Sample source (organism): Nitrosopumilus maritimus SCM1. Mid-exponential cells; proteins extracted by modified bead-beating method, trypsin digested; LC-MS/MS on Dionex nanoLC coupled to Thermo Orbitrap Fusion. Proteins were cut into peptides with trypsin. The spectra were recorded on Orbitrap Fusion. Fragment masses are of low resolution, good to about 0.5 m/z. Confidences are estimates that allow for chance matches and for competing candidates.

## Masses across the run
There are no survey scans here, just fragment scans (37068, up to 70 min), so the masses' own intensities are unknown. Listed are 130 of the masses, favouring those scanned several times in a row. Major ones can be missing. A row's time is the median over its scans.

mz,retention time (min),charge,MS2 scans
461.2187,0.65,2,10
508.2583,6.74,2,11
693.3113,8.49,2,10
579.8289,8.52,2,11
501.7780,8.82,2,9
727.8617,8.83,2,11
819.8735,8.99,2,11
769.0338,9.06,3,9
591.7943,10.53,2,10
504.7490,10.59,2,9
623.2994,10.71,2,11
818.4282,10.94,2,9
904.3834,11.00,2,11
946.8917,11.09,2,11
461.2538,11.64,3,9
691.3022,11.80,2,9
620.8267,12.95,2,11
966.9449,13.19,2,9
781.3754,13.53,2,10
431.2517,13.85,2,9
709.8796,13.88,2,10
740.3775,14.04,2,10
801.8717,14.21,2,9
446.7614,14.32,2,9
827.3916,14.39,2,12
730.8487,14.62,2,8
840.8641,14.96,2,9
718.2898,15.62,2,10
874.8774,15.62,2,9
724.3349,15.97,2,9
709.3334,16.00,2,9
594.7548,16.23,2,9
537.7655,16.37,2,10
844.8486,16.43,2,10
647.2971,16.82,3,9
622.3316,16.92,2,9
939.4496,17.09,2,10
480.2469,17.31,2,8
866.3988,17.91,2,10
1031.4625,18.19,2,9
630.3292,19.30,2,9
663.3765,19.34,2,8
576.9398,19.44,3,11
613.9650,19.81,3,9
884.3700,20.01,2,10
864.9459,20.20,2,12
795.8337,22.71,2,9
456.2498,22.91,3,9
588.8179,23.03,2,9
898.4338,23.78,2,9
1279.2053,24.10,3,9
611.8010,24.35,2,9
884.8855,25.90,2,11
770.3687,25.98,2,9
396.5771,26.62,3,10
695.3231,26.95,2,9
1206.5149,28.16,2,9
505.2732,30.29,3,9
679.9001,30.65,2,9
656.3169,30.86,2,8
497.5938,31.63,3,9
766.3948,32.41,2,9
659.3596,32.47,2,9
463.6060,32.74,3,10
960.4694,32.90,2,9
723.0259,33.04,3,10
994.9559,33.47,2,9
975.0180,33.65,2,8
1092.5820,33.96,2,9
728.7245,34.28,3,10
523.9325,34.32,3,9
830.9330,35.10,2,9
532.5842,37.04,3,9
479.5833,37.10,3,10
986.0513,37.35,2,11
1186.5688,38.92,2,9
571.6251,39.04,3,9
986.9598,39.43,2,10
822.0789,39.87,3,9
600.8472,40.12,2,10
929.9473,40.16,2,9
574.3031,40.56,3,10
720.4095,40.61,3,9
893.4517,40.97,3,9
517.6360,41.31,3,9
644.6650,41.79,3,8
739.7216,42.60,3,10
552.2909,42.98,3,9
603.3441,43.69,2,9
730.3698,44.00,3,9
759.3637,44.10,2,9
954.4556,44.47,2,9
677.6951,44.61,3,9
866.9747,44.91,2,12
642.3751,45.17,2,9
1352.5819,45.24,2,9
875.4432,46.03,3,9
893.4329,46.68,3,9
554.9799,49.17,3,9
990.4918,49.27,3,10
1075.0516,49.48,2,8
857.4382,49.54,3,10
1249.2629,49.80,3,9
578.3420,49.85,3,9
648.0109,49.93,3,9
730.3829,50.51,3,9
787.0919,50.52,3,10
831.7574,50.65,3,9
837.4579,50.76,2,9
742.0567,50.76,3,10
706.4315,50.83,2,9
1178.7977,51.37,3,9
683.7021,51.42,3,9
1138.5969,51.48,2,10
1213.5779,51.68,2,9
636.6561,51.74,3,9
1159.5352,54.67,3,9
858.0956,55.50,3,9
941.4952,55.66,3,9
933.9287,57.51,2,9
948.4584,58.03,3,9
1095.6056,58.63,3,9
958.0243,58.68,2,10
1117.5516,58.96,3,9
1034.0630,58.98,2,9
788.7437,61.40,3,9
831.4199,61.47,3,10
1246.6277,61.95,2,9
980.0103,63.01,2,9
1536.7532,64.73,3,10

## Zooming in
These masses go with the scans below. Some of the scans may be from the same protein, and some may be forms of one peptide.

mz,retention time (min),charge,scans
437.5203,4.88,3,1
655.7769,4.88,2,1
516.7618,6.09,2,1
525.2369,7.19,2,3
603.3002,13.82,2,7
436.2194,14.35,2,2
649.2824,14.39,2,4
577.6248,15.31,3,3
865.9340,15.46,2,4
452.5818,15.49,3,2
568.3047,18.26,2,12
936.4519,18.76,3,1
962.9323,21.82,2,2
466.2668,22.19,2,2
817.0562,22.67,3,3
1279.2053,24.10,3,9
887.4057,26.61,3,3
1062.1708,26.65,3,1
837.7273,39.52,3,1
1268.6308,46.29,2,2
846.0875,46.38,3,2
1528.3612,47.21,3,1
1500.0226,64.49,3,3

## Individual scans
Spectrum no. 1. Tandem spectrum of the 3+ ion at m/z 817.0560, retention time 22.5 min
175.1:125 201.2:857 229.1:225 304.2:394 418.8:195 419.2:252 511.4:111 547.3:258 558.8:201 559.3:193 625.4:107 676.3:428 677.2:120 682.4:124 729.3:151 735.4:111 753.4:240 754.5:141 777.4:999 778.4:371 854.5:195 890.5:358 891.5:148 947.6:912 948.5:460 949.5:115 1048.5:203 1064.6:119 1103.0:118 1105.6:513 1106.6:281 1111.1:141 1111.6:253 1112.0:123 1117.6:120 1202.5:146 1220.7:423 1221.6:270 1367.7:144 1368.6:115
Marked peaks:
ion	m/z
y1	175.1
y2	304.2
y3	419.2
y4	547.3
y5	676.3
y6	777.4
y7	890.5
y8	947.6
y9	1048.5
y10	1105.6
y11	1220.7
y12	1367.7
y21^2+	1111.1
b2	229.1
y11-H2O	1202.5
a2	201.2
b11-H2O or b21-H2O^2+	1064.6
y5 iso1	677.2
y6 iso1	778.4
y7 iso1	891.5
y8 iso1	948.5
y10 iso1	1106.6
y11 iso1	1221.6
y12 iso1	1368.6
Shortlist:
- DIPAKDVNGATFDGTGLTEQDER - very strong, 99%
Protein: 4Fe-4S ferredoxin iron-sulfur binding domain protein (Nmar_0239, A9A307)

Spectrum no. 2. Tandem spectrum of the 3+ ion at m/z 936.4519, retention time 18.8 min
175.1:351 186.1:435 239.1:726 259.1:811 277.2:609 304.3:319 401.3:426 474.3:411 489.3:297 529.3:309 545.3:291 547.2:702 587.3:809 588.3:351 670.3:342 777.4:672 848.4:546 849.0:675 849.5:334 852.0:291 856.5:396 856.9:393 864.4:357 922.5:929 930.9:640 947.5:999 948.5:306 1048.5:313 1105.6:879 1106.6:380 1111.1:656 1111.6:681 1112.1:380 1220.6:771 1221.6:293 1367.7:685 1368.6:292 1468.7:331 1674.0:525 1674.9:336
Against scan 1, the neutral mass is about 358.19 Da heavier. Recurring here: that scan's y4, y6, y8, y9, y10, y11, y12 and y21^2+. Shifted by that mass: scan 1's b2 to 587.3 (b5 here).
Marked peaks:
ion	m/z
y1	175.1
y2	304.3
y4	547.2
y6	777.4
y8	947.5
y9	1048.5
y10	1105.6
y11	1220.6
y12	1367.7
y13	1468.7
y21^2+	1111.1
b4	474.3
b5	587.3
b13^2+	670.3
b16^2+	852.0
b5 iso1	588.3
y8 iso1	948.5
y10 iso1	1106.6
y11 iso1	1221.6
y12 iso1	1368.6
Shortlist:
- TEKDIPAKDVNGATFDGTGLTEQDER - strong, 90%
Protein: 4Fe-4S ferredoxin iron-sulfur binding domain protein (Nmar_0239, A9A307)

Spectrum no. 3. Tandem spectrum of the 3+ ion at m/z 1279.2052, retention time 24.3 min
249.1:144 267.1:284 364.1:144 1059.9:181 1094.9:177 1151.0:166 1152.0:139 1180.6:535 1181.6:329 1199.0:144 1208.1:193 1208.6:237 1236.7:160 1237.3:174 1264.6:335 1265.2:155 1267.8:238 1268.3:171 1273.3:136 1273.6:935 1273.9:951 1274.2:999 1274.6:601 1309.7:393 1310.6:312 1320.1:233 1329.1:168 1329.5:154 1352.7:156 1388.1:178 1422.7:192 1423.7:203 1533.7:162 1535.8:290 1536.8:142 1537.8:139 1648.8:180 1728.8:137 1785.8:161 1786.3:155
Marked peaks:
ion	m/z
y9	1180.6
y10	1309.7
y11	1422.7
y12	1535.8
y13	1648.8
y20^2+	1208.6
b2	267.1
b19^2+	1151.0
b2-H2O	249.1
b3-H2O	364.1
parent-H2O^3+	1273.6
y9 iso1	1181.6
y10 iso1	1310.6
y11 iso1	1423.7
y12 iso1	1536.8
Shortlist:
- EHDC(+57.02)TQC(+57.02)MAC(+57.02)QEAC(+57.02)PTHAILIEPSYQEYHEK - weak, 60%
Protein: 4Fe-4S ferredoxin iron-sulfur binding domain protein (Nmar_0239, A9A307), if the peptide is right

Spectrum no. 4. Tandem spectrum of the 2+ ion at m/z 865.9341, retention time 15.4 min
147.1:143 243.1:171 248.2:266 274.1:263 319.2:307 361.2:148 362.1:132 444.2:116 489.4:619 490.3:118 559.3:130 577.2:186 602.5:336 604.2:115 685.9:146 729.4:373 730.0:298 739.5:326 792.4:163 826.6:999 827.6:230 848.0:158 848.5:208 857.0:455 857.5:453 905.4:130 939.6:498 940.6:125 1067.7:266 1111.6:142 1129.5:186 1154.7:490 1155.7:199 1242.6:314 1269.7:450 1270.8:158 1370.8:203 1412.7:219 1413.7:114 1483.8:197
Marked peaks:
ion	m/z
y1	147.1
y2	248.2
y3	319.2
y5	489.4
y6	602.5
y7	739.5
y8	826.6
y9	939.6
y10	1067.7
y11	1154.7
y12	1269.7
y13	1370.8
y13^2+	685.9
y14^2+	729.4
b3	274.1
b4	361.2
b6	577.2
b8	792.4
b9	905.4
b11	1129.5
b12	1242.6
b14	1412.7
b15	1483.8
b5-H2O	444.2
b6-H2O	559.3
b11-H2O	1111.6
parent-H2O^2+	857.0
y5 iso1	490.3
y8 iso1	827.6
y9 iso1	940.6
y11 iso1	1155.7
y12 iso1	1270.8
b14 iso1	1413.7
Shortlist:
- SGESTDSQISHIGLATK - very strong, 99%
Protein: Enolase (eno, A9A429)

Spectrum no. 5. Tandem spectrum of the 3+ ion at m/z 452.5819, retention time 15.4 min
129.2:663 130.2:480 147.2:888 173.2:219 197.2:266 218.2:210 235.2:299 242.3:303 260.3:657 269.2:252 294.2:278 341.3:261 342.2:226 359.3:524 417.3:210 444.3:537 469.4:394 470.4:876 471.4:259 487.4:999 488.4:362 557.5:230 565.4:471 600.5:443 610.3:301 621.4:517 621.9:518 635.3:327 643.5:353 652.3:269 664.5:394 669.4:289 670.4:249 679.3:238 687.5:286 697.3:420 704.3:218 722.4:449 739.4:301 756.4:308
Marked peaks:
ion	m/z
y1	147.2
y2	260.3
y3	359.3
y4	487.4
y5	600.5
y6	687.5
y11^2+	621.4
b6	669.4
b7	756.4
y1-H2O	129.2
y2-H2O	242.3
y3-H2O	341.3
y4-H2O	469.4
b6-NH3	652.3
y4 iso1	488.4
Shortlist:
- NGRPEDSLQVLK - very strong, 99%
Protein: Enolase (eno, A9A429)

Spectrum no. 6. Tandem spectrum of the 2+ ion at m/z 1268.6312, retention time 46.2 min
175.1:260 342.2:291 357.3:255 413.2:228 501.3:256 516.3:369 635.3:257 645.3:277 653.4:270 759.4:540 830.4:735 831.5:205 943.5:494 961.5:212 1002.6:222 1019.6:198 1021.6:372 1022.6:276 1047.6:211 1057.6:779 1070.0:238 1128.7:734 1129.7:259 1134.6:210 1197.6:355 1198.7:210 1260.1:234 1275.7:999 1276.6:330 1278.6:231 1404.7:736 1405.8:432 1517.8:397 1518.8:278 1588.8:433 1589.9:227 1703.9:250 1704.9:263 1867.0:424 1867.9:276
Marked peaks:
ion	m/z
y1	175.1
y4	516.3
y5	645.3
y6	759.4
y7	830.4
y8	943.5
y9	1057.6
y10	1128.7
y11	1275.7
y12	1404.7
y13	1517.8
y14	1588.8
y15	1703.9
y16	1867.0
b3	342.2
b4	413.2
b10	1019.6
b7-NH3	653.4
b10-NH3	1002.6
y7 iso1	831.5
y10 iso1	1129.7
y11 iso1	1276.6
y12 iso1	1405.8
y13 iso1	1518.8
y14 iso1	1589.9
y15 iso1	1704.9
y16 iso1	1867.9
Shortlist:
- VNQAGSLYDALEFANLANENNIR - very strong, 99%
Protein: Enolase (eno, A9A429)

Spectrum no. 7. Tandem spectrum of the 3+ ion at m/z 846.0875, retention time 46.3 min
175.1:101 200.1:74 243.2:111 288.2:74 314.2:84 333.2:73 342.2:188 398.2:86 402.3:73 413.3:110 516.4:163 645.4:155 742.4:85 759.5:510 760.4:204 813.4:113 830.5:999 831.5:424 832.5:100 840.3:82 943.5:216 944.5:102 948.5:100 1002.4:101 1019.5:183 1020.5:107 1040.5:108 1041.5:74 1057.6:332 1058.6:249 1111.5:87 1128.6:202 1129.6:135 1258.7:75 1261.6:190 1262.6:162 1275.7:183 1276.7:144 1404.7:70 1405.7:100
Same neutral mass as scan 6, in a different charge state and at about the same time. Shared peaks include scan 6's y4, y5, y7, y8, y9, y10, y11 and y12.
Marked peaks:
ion	m/z
y1	175.1
y2	288.2
y3	402.3
y4	516.4
y5	645.4
y7	830.5
y8	943.5
y9	1057.6
y10	1128.6
y11	1275.7
y12	1404.7
b3	342.2
b4	413.3
b9	948.5
b10	1019.5
b12	1261.6
y6-NH3	742.4
y7-NH3	813.4
y9-NH3	1040.5
y10-NH3	1111.5
y11-NH3	1258.7
a3	314.2
y6 or y13^2+	759.5
parent-H2O^3+	840.3
y7 iso1	831.5
y8 iso1	944.5
b10 iso1	1020.5
y9-NH3 iso1	1041.5
y9 iso1	1058.6
y10 iso1	1129.6
b12 iso1	1262.6
y11 iso1	1276.7
Shortlist:
- VNQAGSLYDALEFANLANENNIR - very strong, 99%
Protein: Enolase (eno, A9A429)

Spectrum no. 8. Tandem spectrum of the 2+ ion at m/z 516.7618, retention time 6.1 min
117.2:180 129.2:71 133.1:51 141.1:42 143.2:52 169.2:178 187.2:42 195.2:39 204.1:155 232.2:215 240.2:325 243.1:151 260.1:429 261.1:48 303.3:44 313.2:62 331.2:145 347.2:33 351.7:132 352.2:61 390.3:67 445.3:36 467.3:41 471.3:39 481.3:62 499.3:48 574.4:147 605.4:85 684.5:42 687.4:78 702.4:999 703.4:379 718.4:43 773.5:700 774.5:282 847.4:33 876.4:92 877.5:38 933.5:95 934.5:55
Marked peaks:
ion	m/z
y2	204.1
y4	390.3
y7	605.4
y8	702.4
y8^2+	351.7
y9	773.5
y10	933.5
y10^2+	467.3
b2	260.1
b3	331.2
y1-H2O	129.2
y2-NH3	187.2
y8-H2O	684.5
b2-NH3	243.1
b3-H2O	313.2
a2	232.2
y8 iso1	703.4
y9 iso1	774.5
y10 iso1	934.5
Shortlist:
- VC(+57.02)APSGASVGK - very strong, 99%
Protein: Enolase (eno, A9A429)

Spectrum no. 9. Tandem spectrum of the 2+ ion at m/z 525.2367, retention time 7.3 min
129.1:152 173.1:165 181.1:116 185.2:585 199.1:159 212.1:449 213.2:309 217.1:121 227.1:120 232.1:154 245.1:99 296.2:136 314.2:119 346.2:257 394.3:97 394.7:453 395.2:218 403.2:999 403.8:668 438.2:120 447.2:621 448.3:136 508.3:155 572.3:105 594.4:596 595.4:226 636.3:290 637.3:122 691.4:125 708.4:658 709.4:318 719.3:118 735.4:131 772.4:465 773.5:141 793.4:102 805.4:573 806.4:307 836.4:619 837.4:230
Marked peaks:
ion	m/z
y2	232.1
y3	346.2
y4	447.2
y5	594.4
y6	708.4
y7	805.4
y7^2+	403.2
b2	245.1
y6-NH3	691.4
b2-H2O	227.1
b4-H2O	438.2
a2	217.1
a3	314.2
y4 iso1	448.3
y5 iso1	595.4
y6 iso1	709.4
y7 iso1	806.4
Shortlist:
- EDPNFTNGR - very strong, 99%
Protein: Enolase (eno, A9A429)

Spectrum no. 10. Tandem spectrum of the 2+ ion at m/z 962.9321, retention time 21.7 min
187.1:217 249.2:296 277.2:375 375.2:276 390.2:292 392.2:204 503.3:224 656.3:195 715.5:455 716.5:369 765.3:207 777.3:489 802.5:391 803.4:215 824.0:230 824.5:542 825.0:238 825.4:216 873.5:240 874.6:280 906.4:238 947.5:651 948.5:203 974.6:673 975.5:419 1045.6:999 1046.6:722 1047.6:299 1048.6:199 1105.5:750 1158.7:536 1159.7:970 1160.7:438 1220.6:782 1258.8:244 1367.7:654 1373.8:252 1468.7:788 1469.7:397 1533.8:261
Relative to scan 1, this peptide measures about 524.30 Da lighter. Shared peaks include that scan's y6, y8, y10, y11 and y12.
Marked peaks:
ion	m/z
y6	777.3
y8	947.5
y10	1105.5
y11	1220.6
y12	1367.7
y13	1468.7
y7-NH3	873.5
b8-H2O	802.5
a2	187.1
y8 iso1	948.5
y13 iso1	1469.7
Shortlist:
- DVNGATFDGTGLTEQDER - strong, 90%
Protein: 4Fe-4S ferredoxin iron-sulfur binding domain protein (Nmar_0239, A9A307)

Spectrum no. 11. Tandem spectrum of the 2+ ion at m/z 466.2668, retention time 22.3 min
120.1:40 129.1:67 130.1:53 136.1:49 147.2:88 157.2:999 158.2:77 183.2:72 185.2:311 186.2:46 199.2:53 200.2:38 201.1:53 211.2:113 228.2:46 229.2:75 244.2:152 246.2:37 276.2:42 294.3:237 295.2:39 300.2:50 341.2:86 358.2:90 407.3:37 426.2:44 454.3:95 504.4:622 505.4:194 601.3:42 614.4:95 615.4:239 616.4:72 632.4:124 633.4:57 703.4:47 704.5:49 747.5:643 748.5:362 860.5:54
Marked peaks:
ion	m/z
y1	147.2
y2	294.3
y3	407.3
y4	504.4
y5	632.4
y6	747.5
y7	860.5
b2	185.2
b3	300.2
y1-H2O	129.1
y2-H2O	276.2
y5-H2O	614.4
y5-NH3	615.4
a2	157.2
immonium F	120.1
y4 iso1	505.4
y5-NH3 iso1	616.4
y5 iso1	633.4
y6 iso1	748.5
Shortlist:
- ALDQPLFK - very strong, 99%
Protein: Enolase (eno, A9A429)

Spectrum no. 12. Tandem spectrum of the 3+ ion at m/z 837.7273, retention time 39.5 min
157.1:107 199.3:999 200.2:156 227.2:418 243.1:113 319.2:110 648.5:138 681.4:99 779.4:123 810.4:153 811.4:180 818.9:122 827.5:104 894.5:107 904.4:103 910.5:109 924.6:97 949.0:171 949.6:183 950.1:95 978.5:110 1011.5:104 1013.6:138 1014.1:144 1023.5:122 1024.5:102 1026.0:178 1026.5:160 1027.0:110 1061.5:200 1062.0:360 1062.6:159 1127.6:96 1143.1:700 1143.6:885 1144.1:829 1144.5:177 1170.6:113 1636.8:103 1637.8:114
Marked peaks:
ion	m/z
y3	319.2
y6	648.5
y7	779.4
y8	894.5
y9	1023.5
y10	1170.6
y14	1636.8
y14^2+	818.9
y18^2+	1026.0
y19^2+	1061.5
y20^2+	1143.1
b2	227.2
a2	199.3
y14 iso1	1637.8
Shortlist:
- LIYAEDAVHEEAFEDMSELTAK - strong, 90%
Protein: Enolase (eno, A9A429)

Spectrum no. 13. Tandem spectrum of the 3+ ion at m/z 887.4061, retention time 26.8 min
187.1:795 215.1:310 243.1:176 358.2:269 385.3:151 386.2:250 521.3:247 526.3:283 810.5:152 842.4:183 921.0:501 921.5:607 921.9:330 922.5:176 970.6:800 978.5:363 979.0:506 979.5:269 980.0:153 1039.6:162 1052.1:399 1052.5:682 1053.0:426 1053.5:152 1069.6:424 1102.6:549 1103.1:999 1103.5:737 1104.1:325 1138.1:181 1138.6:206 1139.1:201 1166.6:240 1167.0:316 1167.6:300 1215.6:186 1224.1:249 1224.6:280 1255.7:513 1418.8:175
Marked peaks:
ion	m/z
y4	526.3
y8	1039.6
y16^2+	921.0
y18^2+	1052.1
y19^2+	1102.6
y20^2+	1138.1
y21^2+	1166.6
b2	215.1
b4	386.2
a2	187.1
a4	358.2
b10 or y17^2+	978.5
Shortlist:
- DVNGATFDGTGLTEQDERLDYTDK - strong, 90%
Protein: 4Fe-4S ferredoxin iron-sulfur binding domain protein (Nmar_0239, A9A307)

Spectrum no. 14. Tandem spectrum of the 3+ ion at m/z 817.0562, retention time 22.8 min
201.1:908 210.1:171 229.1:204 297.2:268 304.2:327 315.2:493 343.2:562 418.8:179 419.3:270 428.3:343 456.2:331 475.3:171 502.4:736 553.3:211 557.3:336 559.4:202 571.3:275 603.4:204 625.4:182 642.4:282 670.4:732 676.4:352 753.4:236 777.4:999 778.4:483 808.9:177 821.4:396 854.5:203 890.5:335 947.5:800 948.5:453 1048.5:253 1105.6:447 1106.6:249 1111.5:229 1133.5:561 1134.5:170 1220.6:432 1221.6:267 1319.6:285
Same precursor as scan 1 and at about the same time. The peaks in common include scan 1's y3, y5, y6, y7, y8, y9, y10 and y11.
Marked peaks:
ion	m/z
y2	304.2
y3	419.3
y3^2+	210.1
y5	676.4
y6	777.4
y7	890.5
y8	947.5
y9	1048.5
y10	1105.6
y10^2+	553.3
y11	1220.6
b2	229.1
a2	201.1
y6 iso1	778.4
y8 iso1	948.5
y10 iso1	1106.6
y11 iso1	1221.6
Shortlist:
- DIPAKDVNGATFDGTGLTEQDER - strong, 90%
Protein: 4Fe-4S ferredoxin iron-sulfur binding domain protein (Nmar_0239, A9A307)

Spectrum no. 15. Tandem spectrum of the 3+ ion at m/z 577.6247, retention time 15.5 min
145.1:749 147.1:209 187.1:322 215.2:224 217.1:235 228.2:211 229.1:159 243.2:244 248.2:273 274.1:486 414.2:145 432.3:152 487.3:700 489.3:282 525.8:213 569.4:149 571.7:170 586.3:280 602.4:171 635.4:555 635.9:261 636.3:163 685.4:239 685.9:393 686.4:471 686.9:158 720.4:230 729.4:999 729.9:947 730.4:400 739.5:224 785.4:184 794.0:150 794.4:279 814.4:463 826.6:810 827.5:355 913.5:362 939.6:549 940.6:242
Same neutral mass as scan 4, at another charge and at about the same time. Recurring here: scan 4's y2, y5, y6, y7, y8, y9, y13^2+ and y14^2+.
Marked peaks:
ion	m/z
y1	147.1
y2	248.2
y4	432.3
y5	489.3
y6	602.4
y7	739.5
y8	826.6
y9	939.6
y12^2+	635.4
y13^2+	685.9
y14^2+	729.4
y15^2+	794.0
b2	145.1
b3	274.1
y14-H2O^2+	720.4
y8^2+ or y4-H2O	414.2
y10-NH3^2+ or y10-H2O^2+	525.8
y15-NH3^2+ or y15-H2O^2+	785.4
parent-H2O^3+	571.7
y8 iso1	827.5
y9 iso1	940.6
Shortlist:
- SGESTDSQISHIGLATK - very strong, 99%
Protein: Enolase (eno, A9A429)

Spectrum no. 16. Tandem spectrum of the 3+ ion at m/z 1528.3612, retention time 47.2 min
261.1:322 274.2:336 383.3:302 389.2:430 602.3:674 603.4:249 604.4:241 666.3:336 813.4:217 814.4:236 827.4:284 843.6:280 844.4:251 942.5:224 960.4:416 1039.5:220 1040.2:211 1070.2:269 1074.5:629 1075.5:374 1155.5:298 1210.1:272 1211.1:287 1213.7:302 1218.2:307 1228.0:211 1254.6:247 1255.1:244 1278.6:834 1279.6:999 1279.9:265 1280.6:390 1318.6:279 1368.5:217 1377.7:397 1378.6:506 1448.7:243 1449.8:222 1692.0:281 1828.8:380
Marked peaks: no ion series assigned
Shortlist: unidentified

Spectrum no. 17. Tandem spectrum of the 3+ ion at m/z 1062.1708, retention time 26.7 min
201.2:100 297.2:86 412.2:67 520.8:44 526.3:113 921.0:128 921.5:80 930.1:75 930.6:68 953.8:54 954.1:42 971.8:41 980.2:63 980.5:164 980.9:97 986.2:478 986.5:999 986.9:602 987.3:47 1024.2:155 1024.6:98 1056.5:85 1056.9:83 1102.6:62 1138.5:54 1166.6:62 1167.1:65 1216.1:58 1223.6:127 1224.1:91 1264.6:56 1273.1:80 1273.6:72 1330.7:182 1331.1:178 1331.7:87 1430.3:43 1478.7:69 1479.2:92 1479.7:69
Relative to scan 13, this peptide measures about 524.29 Da heavier. Shared peaks include that scan's y4, y16^2+, y19^2+ and y21^2+.
Marked peaks:
ion	m/z
y4	526.3
y16^2+	921.0
y19^2+	1102.6
y21^2+	1166.6
y22^2+	1223.6
y25^3+	930.1
y26^2+	1430.3
y26^3+	954.1
y27^2+	1478.7
y27^3+	986.5
y28^3+	1024.2
b23^2+	1216.1
a2	201.2
parent-H2O^3+	1056.5
Shortlist:
- DIPAKDVNGATFDGTGLTEQDERLDYTDK - strong, 90%
Protein: 4Fe-4S ferredoxin iron-sulfur binding domain protein (Nmar_0239, A9A307)

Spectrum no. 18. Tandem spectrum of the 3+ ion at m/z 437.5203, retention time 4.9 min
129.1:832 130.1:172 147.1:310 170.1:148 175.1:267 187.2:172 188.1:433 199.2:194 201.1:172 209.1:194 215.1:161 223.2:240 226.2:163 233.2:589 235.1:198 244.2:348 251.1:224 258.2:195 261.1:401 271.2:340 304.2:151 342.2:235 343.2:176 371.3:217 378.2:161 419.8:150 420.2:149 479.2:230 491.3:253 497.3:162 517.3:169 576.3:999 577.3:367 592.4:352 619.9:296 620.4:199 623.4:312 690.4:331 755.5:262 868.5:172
Marked peaks:
ion	m/z
y2	271.2
y3	342.2
y4	479.2
y5	576.3
y6	690.4
b2	261.1
a2	233.2
y5 iso1	577.3
Shortlist:
- MESSSVNPHAHD - very strong, 99%
Protein: 4Fe-4S ferredoxin iron-sulfur binding domain protein (Nmar_0239, A9A307)

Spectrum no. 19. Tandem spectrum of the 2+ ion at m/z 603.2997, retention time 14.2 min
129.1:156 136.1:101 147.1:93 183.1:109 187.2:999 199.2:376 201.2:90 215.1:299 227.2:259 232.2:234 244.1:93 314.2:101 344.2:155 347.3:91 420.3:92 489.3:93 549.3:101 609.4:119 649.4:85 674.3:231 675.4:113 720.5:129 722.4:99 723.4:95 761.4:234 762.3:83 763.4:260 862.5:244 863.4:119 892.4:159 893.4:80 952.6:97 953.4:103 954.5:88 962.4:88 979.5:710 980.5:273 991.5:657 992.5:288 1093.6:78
Marked peaks:
ion	m/z
y1	147.1
y4	420.3
y5	549.3
y7	763.4
y8	862.5
y9	991.5
b2	215.1
b3	344.2
y1-H2O	129.1
a2	187.2
y8 iso1	863.4
y9 iso1	992.5
Shortlist:
- TIEVDVESEGK - very strong, 99%
Protein: Enolase (eno, A9A429)

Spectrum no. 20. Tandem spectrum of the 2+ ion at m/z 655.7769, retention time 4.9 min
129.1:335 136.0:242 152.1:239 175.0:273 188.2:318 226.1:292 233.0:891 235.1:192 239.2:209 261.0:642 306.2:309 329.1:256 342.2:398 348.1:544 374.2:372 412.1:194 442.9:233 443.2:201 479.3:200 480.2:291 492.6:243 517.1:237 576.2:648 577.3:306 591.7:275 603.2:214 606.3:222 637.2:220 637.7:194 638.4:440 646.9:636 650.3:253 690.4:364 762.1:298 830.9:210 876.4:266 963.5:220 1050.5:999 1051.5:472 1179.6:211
Same neutral mass as scan 18, in a different charge state and at about the same time. Recurring here: that scan's b2, y3, y4, y5 and y6.
Marked peaks:
ion	m/z
y3	342.2
y4	479.3
y5	576.2
y6	690.4
y8	876.4
y9	963.5
y10	1050.5
y11	1179.6
b2	261.0
b3	348.1
b6-H2O	603.2
a2	233.0
parent-H2O^2+	646.9
y5 iso1	577.3
y10 iso1	1051.5
Shortlist:
- MESSSVNPHAHD - very strong, 99%
Protein: 4Fe-4S ferredoxin iron-sulfur binding domain protein (Nmar_0239, A9A307)

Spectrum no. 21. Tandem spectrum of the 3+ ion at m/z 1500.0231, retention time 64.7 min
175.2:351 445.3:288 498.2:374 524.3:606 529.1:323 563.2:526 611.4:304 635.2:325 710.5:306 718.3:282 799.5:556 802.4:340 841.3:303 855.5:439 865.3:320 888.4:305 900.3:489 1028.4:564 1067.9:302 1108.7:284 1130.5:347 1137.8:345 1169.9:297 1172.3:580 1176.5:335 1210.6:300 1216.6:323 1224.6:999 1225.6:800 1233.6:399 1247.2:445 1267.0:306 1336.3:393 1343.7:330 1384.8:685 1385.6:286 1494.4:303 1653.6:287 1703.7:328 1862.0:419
Marked peaks:
ion	m/z
y1	175.2
y3	524.3
y5	799.5
y6	900.3
y7	1028.4
y9	1224.6
y10	1384.8
y14	1862.0
b17	1703.7
b22^2+	1176.5
b24^2+	1247.2
parent-H2O^3+	1494.4
y9 iso1	1225.6
y10 iso1	1385.6
Shortlist:
- GEEQVPLGIHGTTVAVDWDSC(+57.02)VAAGSC(+57.02)MSVC(+57.02)PVQTFQWYR - strong, 90%
Protein: 4Fe-4S ferredoxin iron-sulfur binding domain protein (Nmar_0239, A9A307)

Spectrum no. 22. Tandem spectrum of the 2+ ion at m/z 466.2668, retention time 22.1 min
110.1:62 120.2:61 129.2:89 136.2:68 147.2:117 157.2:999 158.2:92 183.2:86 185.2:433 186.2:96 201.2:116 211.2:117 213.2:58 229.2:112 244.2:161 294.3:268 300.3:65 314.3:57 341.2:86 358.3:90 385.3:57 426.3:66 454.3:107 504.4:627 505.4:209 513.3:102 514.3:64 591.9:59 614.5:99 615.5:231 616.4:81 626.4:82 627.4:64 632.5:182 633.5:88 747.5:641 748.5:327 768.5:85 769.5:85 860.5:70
Same precursor as scan 11 and at about the same time. The peaks in common include that scan's b2, b3, y1, y2, y4, y5, y6 and y7.
Marked peaks:
ion	m/z
y1	147.2
y2	294.3
y4	504.4
y5	632.5
y6	747.5
y7	860.5
b2	185.2
b3	300.3
y1-H2O	129.2
y5-H2O	614.5
y5-NH3	615.5
b7-NH3	768.5
a2	157.2
immonium F	120.2
y4 iso1	505.4
y5-NH3 iso1	616.4
y5 iso1	633.5
y6 iso1	748.5
Shortlist:
- ALDQPLFK - very strong, 99%
Protein: Enolase (eno, A9A429)

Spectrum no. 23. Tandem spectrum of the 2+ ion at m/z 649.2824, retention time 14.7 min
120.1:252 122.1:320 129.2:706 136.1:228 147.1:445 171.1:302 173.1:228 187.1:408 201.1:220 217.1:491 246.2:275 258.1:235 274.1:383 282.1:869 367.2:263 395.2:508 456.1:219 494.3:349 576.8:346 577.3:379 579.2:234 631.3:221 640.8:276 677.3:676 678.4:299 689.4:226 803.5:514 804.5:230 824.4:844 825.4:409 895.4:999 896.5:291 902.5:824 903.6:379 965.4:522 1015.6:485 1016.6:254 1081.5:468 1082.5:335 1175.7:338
Marked peaks:
ion	m/z
y1	147.1
y2	246.2
y6	677.3
y7	824.4
y8	895.4
y10	1081.5
b2	217.1
b3	274.1
y1-H2O	129.2
b5-H2O	456.1
immonium F	120.1
y6 iso1	678.4
y7 iso1	825.4
y8 iso1	896.5
y10 iso1	1082.5
Shortlist:
- TDGEAFSNDDVK - very strong, 99%
Protein: 4Fe-4S ferredoxin iron-sulfur binding domain protein (Nmar_0239, A9A307)

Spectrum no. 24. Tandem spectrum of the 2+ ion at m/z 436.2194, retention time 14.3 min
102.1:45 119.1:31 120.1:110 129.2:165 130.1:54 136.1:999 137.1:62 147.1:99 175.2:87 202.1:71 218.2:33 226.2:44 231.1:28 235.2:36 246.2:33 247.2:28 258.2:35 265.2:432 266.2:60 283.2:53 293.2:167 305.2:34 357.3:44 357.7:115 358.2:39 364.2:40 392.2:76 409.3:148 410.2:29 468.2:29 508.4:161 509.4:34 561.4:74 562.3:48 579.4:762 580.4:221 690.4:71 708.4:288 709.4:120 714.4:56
Marked peaks:
ion	m/z
y1	175.2
y3	409.3
y4	508.4
y5	579.4
y6	708.4
b2	293.2
b3	364.2
y2-NH3	305.2
y3-NH3	392.2
y5-H2O	561.4
y6-H2O	690.4
a2	265.2
immonium F	120.1
y3 iso1	410.2
y4 iso1	509.4
y5 iso1	580.4
y6 iso1	709.4
Shortlist:
- YEAVSFR - very strong, 99%
Protein: Enolase (eno, A9A429)

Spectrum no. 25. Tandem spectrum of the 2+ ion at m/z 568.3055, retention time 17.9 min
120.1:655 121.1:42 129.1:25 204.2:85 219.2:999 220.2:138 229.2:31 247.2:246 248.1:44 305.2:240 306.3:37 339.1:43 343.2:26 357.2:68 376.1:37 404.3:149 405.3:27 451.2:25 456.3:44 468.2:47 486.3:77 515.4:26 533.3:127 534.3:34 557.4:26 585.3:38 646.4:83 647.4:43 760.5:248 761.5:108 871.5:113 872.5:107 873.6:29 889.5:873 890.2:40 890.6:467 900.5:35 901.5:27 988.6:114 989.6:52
Marked peaks:
ion	m/z
y2	204.2
y3	305.2
y4	404.3
y5	533.3
y6	646.4
y7	760.5
y8	889.5
y9	988.6
b2	247.2
b3	376.1
y1-H2O	129.1
y5-H2O	515.4
y8-H2O	871.5
b2-H2O	229.2
b5-H2O	585.3
a2	219.2
y4 iso1	405.3
y5 iso1	534.3
y6 iso1	647.4
y7 iso1	761.5
Shortlist:
- FVENLEVTGK - very strong, 99%
Protein: 4Fe-4S ferredoxin iron-sulfur binding domain protein (Nmar_0239, A9A307)

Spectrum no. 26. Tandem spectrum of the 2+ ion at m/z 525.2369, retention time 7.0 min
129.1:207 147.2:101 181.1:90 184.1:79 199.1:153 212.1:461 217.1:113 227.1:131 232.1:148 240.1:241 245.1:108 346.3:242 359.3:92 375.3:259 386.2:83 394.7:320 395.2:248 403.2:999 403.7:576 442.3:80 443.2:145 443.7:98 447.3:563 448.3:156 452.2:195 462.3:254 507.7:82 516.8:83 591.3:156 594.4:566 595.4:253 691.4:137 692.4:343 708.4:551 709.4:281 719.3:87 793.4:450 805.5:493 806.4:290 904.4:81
Same precursor as scan 9 and at about the same time. Recurring here: scan 9's b2, y2, y3, y4, y5, y6, y7 and y7^2+.
Marked peaks:
ion	m/z
y2	232.1
y3	346.3
y4	447.3
y5	594.4
y6	708.4
y7	805.5
y7^2+	403.2
b2	245.1
y6-NH3	691.4
b2-H2O	227.1
a2	217.1
y4 iso1	448.3
y5 iso1	595.4
y6 iso1	709.4
y7 iso1	806.4
Shortlist:
- EDPNFTNGR - very strong, 99%
Protein: Enolase (eno, A9A429)

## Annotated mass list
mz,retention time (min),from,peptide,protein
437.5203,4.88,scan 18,MESSSVNPHAHD,4Fe-4S ferredoxin iron-sulfur binding domain protein (A9A307)
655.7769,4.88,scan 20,MESSSVNPHAHD,4Fe-4S ferredoxin iron-sulfur binding domain protein (A9A307)
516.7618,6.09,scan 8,VC(+57.02)APSGASVGK,eno
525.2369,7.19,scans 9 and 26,EDPNFTNGR,eno
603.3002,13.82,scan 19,TIEVDVESEGK,eno
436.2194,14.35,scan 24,YEAVSFR,eno
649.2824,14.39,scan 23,TDGEAFSNDDVK,4Fe-4S ferredoxin iron-sulfur binding domain protein (A9A307)
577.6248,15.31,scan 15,SGESTDSQISHIGLATK,eno
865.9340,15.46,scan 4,SGESTDSQISHIGLATK,eno
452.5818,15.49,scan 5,NGRPEDSLQVLK,eno
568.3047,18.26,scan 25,FVENLEVTGK,4Fe-4S ferredoxin iron-sulfur binding domain protein (A9A307)
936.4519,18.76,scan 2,TEKDIPAKDVNGATFDGTGLTEQDER,4Fe-4S ferredoxin iron-sulfur binding domain protein (A9A307)
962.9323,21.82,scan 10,DVNGATFDGTGLTEQDER,4Fe-4S ferredoxin iron-sulfur binding domain protein (A9A307)
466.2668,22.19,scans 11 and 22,ALDQPLFK,eno
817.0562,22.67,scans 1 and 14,DIPAKDVNGATFDGTGLTEQDER,4Fe-4S ferredoxin iron-sulfur binding domain protein (A9A307)
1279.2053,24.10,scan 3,EHDC(+57.02)TQC(+57.02)MAC(+57.02)QEAC(+57.02)PTHAILIEPSYQEYHEK (uncertain),"4Fe-4S ferredoxin iron-sulfur binding domain protein (A9A307), if the peptide is right"
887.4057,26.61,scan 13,DVNGATFDGTGLTEQDERLDYTDK,4Fe-4S ferredoxin iron-sulfur binding domain protein (A9A307)
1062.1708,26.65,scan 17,DIPAKDVNGATFDGTGLTEQDERLDYTDK,4Fe-4S ferredoxin iron-sulfur binding domain protein (A9A307)
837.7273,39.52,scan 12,LIYAEDAVHEEAFEDMSELTAK,eno
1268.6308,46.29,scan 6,VNQAGSLYDALEFANLANENNIR,eno
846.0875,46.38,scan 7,VNQAGSLYDALEFANLANENNIR,eno
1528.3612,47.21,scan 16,unknown,-
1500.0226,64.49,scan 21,GEEQVPLGIHGTTVAVDWDSC(+57.02)VAAGSC(+57.02)MSVC(+57.02)PVQTFQWYR,4Fe-4S ferredoxin iron-sulfur binding domain protein (A9A307)

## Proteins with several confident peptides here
- Scans 1, 2, 10, 13, 14, 17, 18, 20, 21, 23 and 25: 9 peptides of 4Fe-4S ferredoxin iron-sulfur binding domain protein (Nmar_0239, A9A307). These scans cover residues 7-16, 34-45, 52-123 and 167-178 of its 178 residues. Scan 3 may belong here too.
- Scans 4, 5, 6, 7, 8, 9, 11, 12, 15, 19, 22, 24 and 26: 9 peptides of Enolase (eno, A9A429). These scans cover residues 20-30, 35-64, 116-123, 188-196, 276-297, 332-354 and 361-377 of its 412 residues.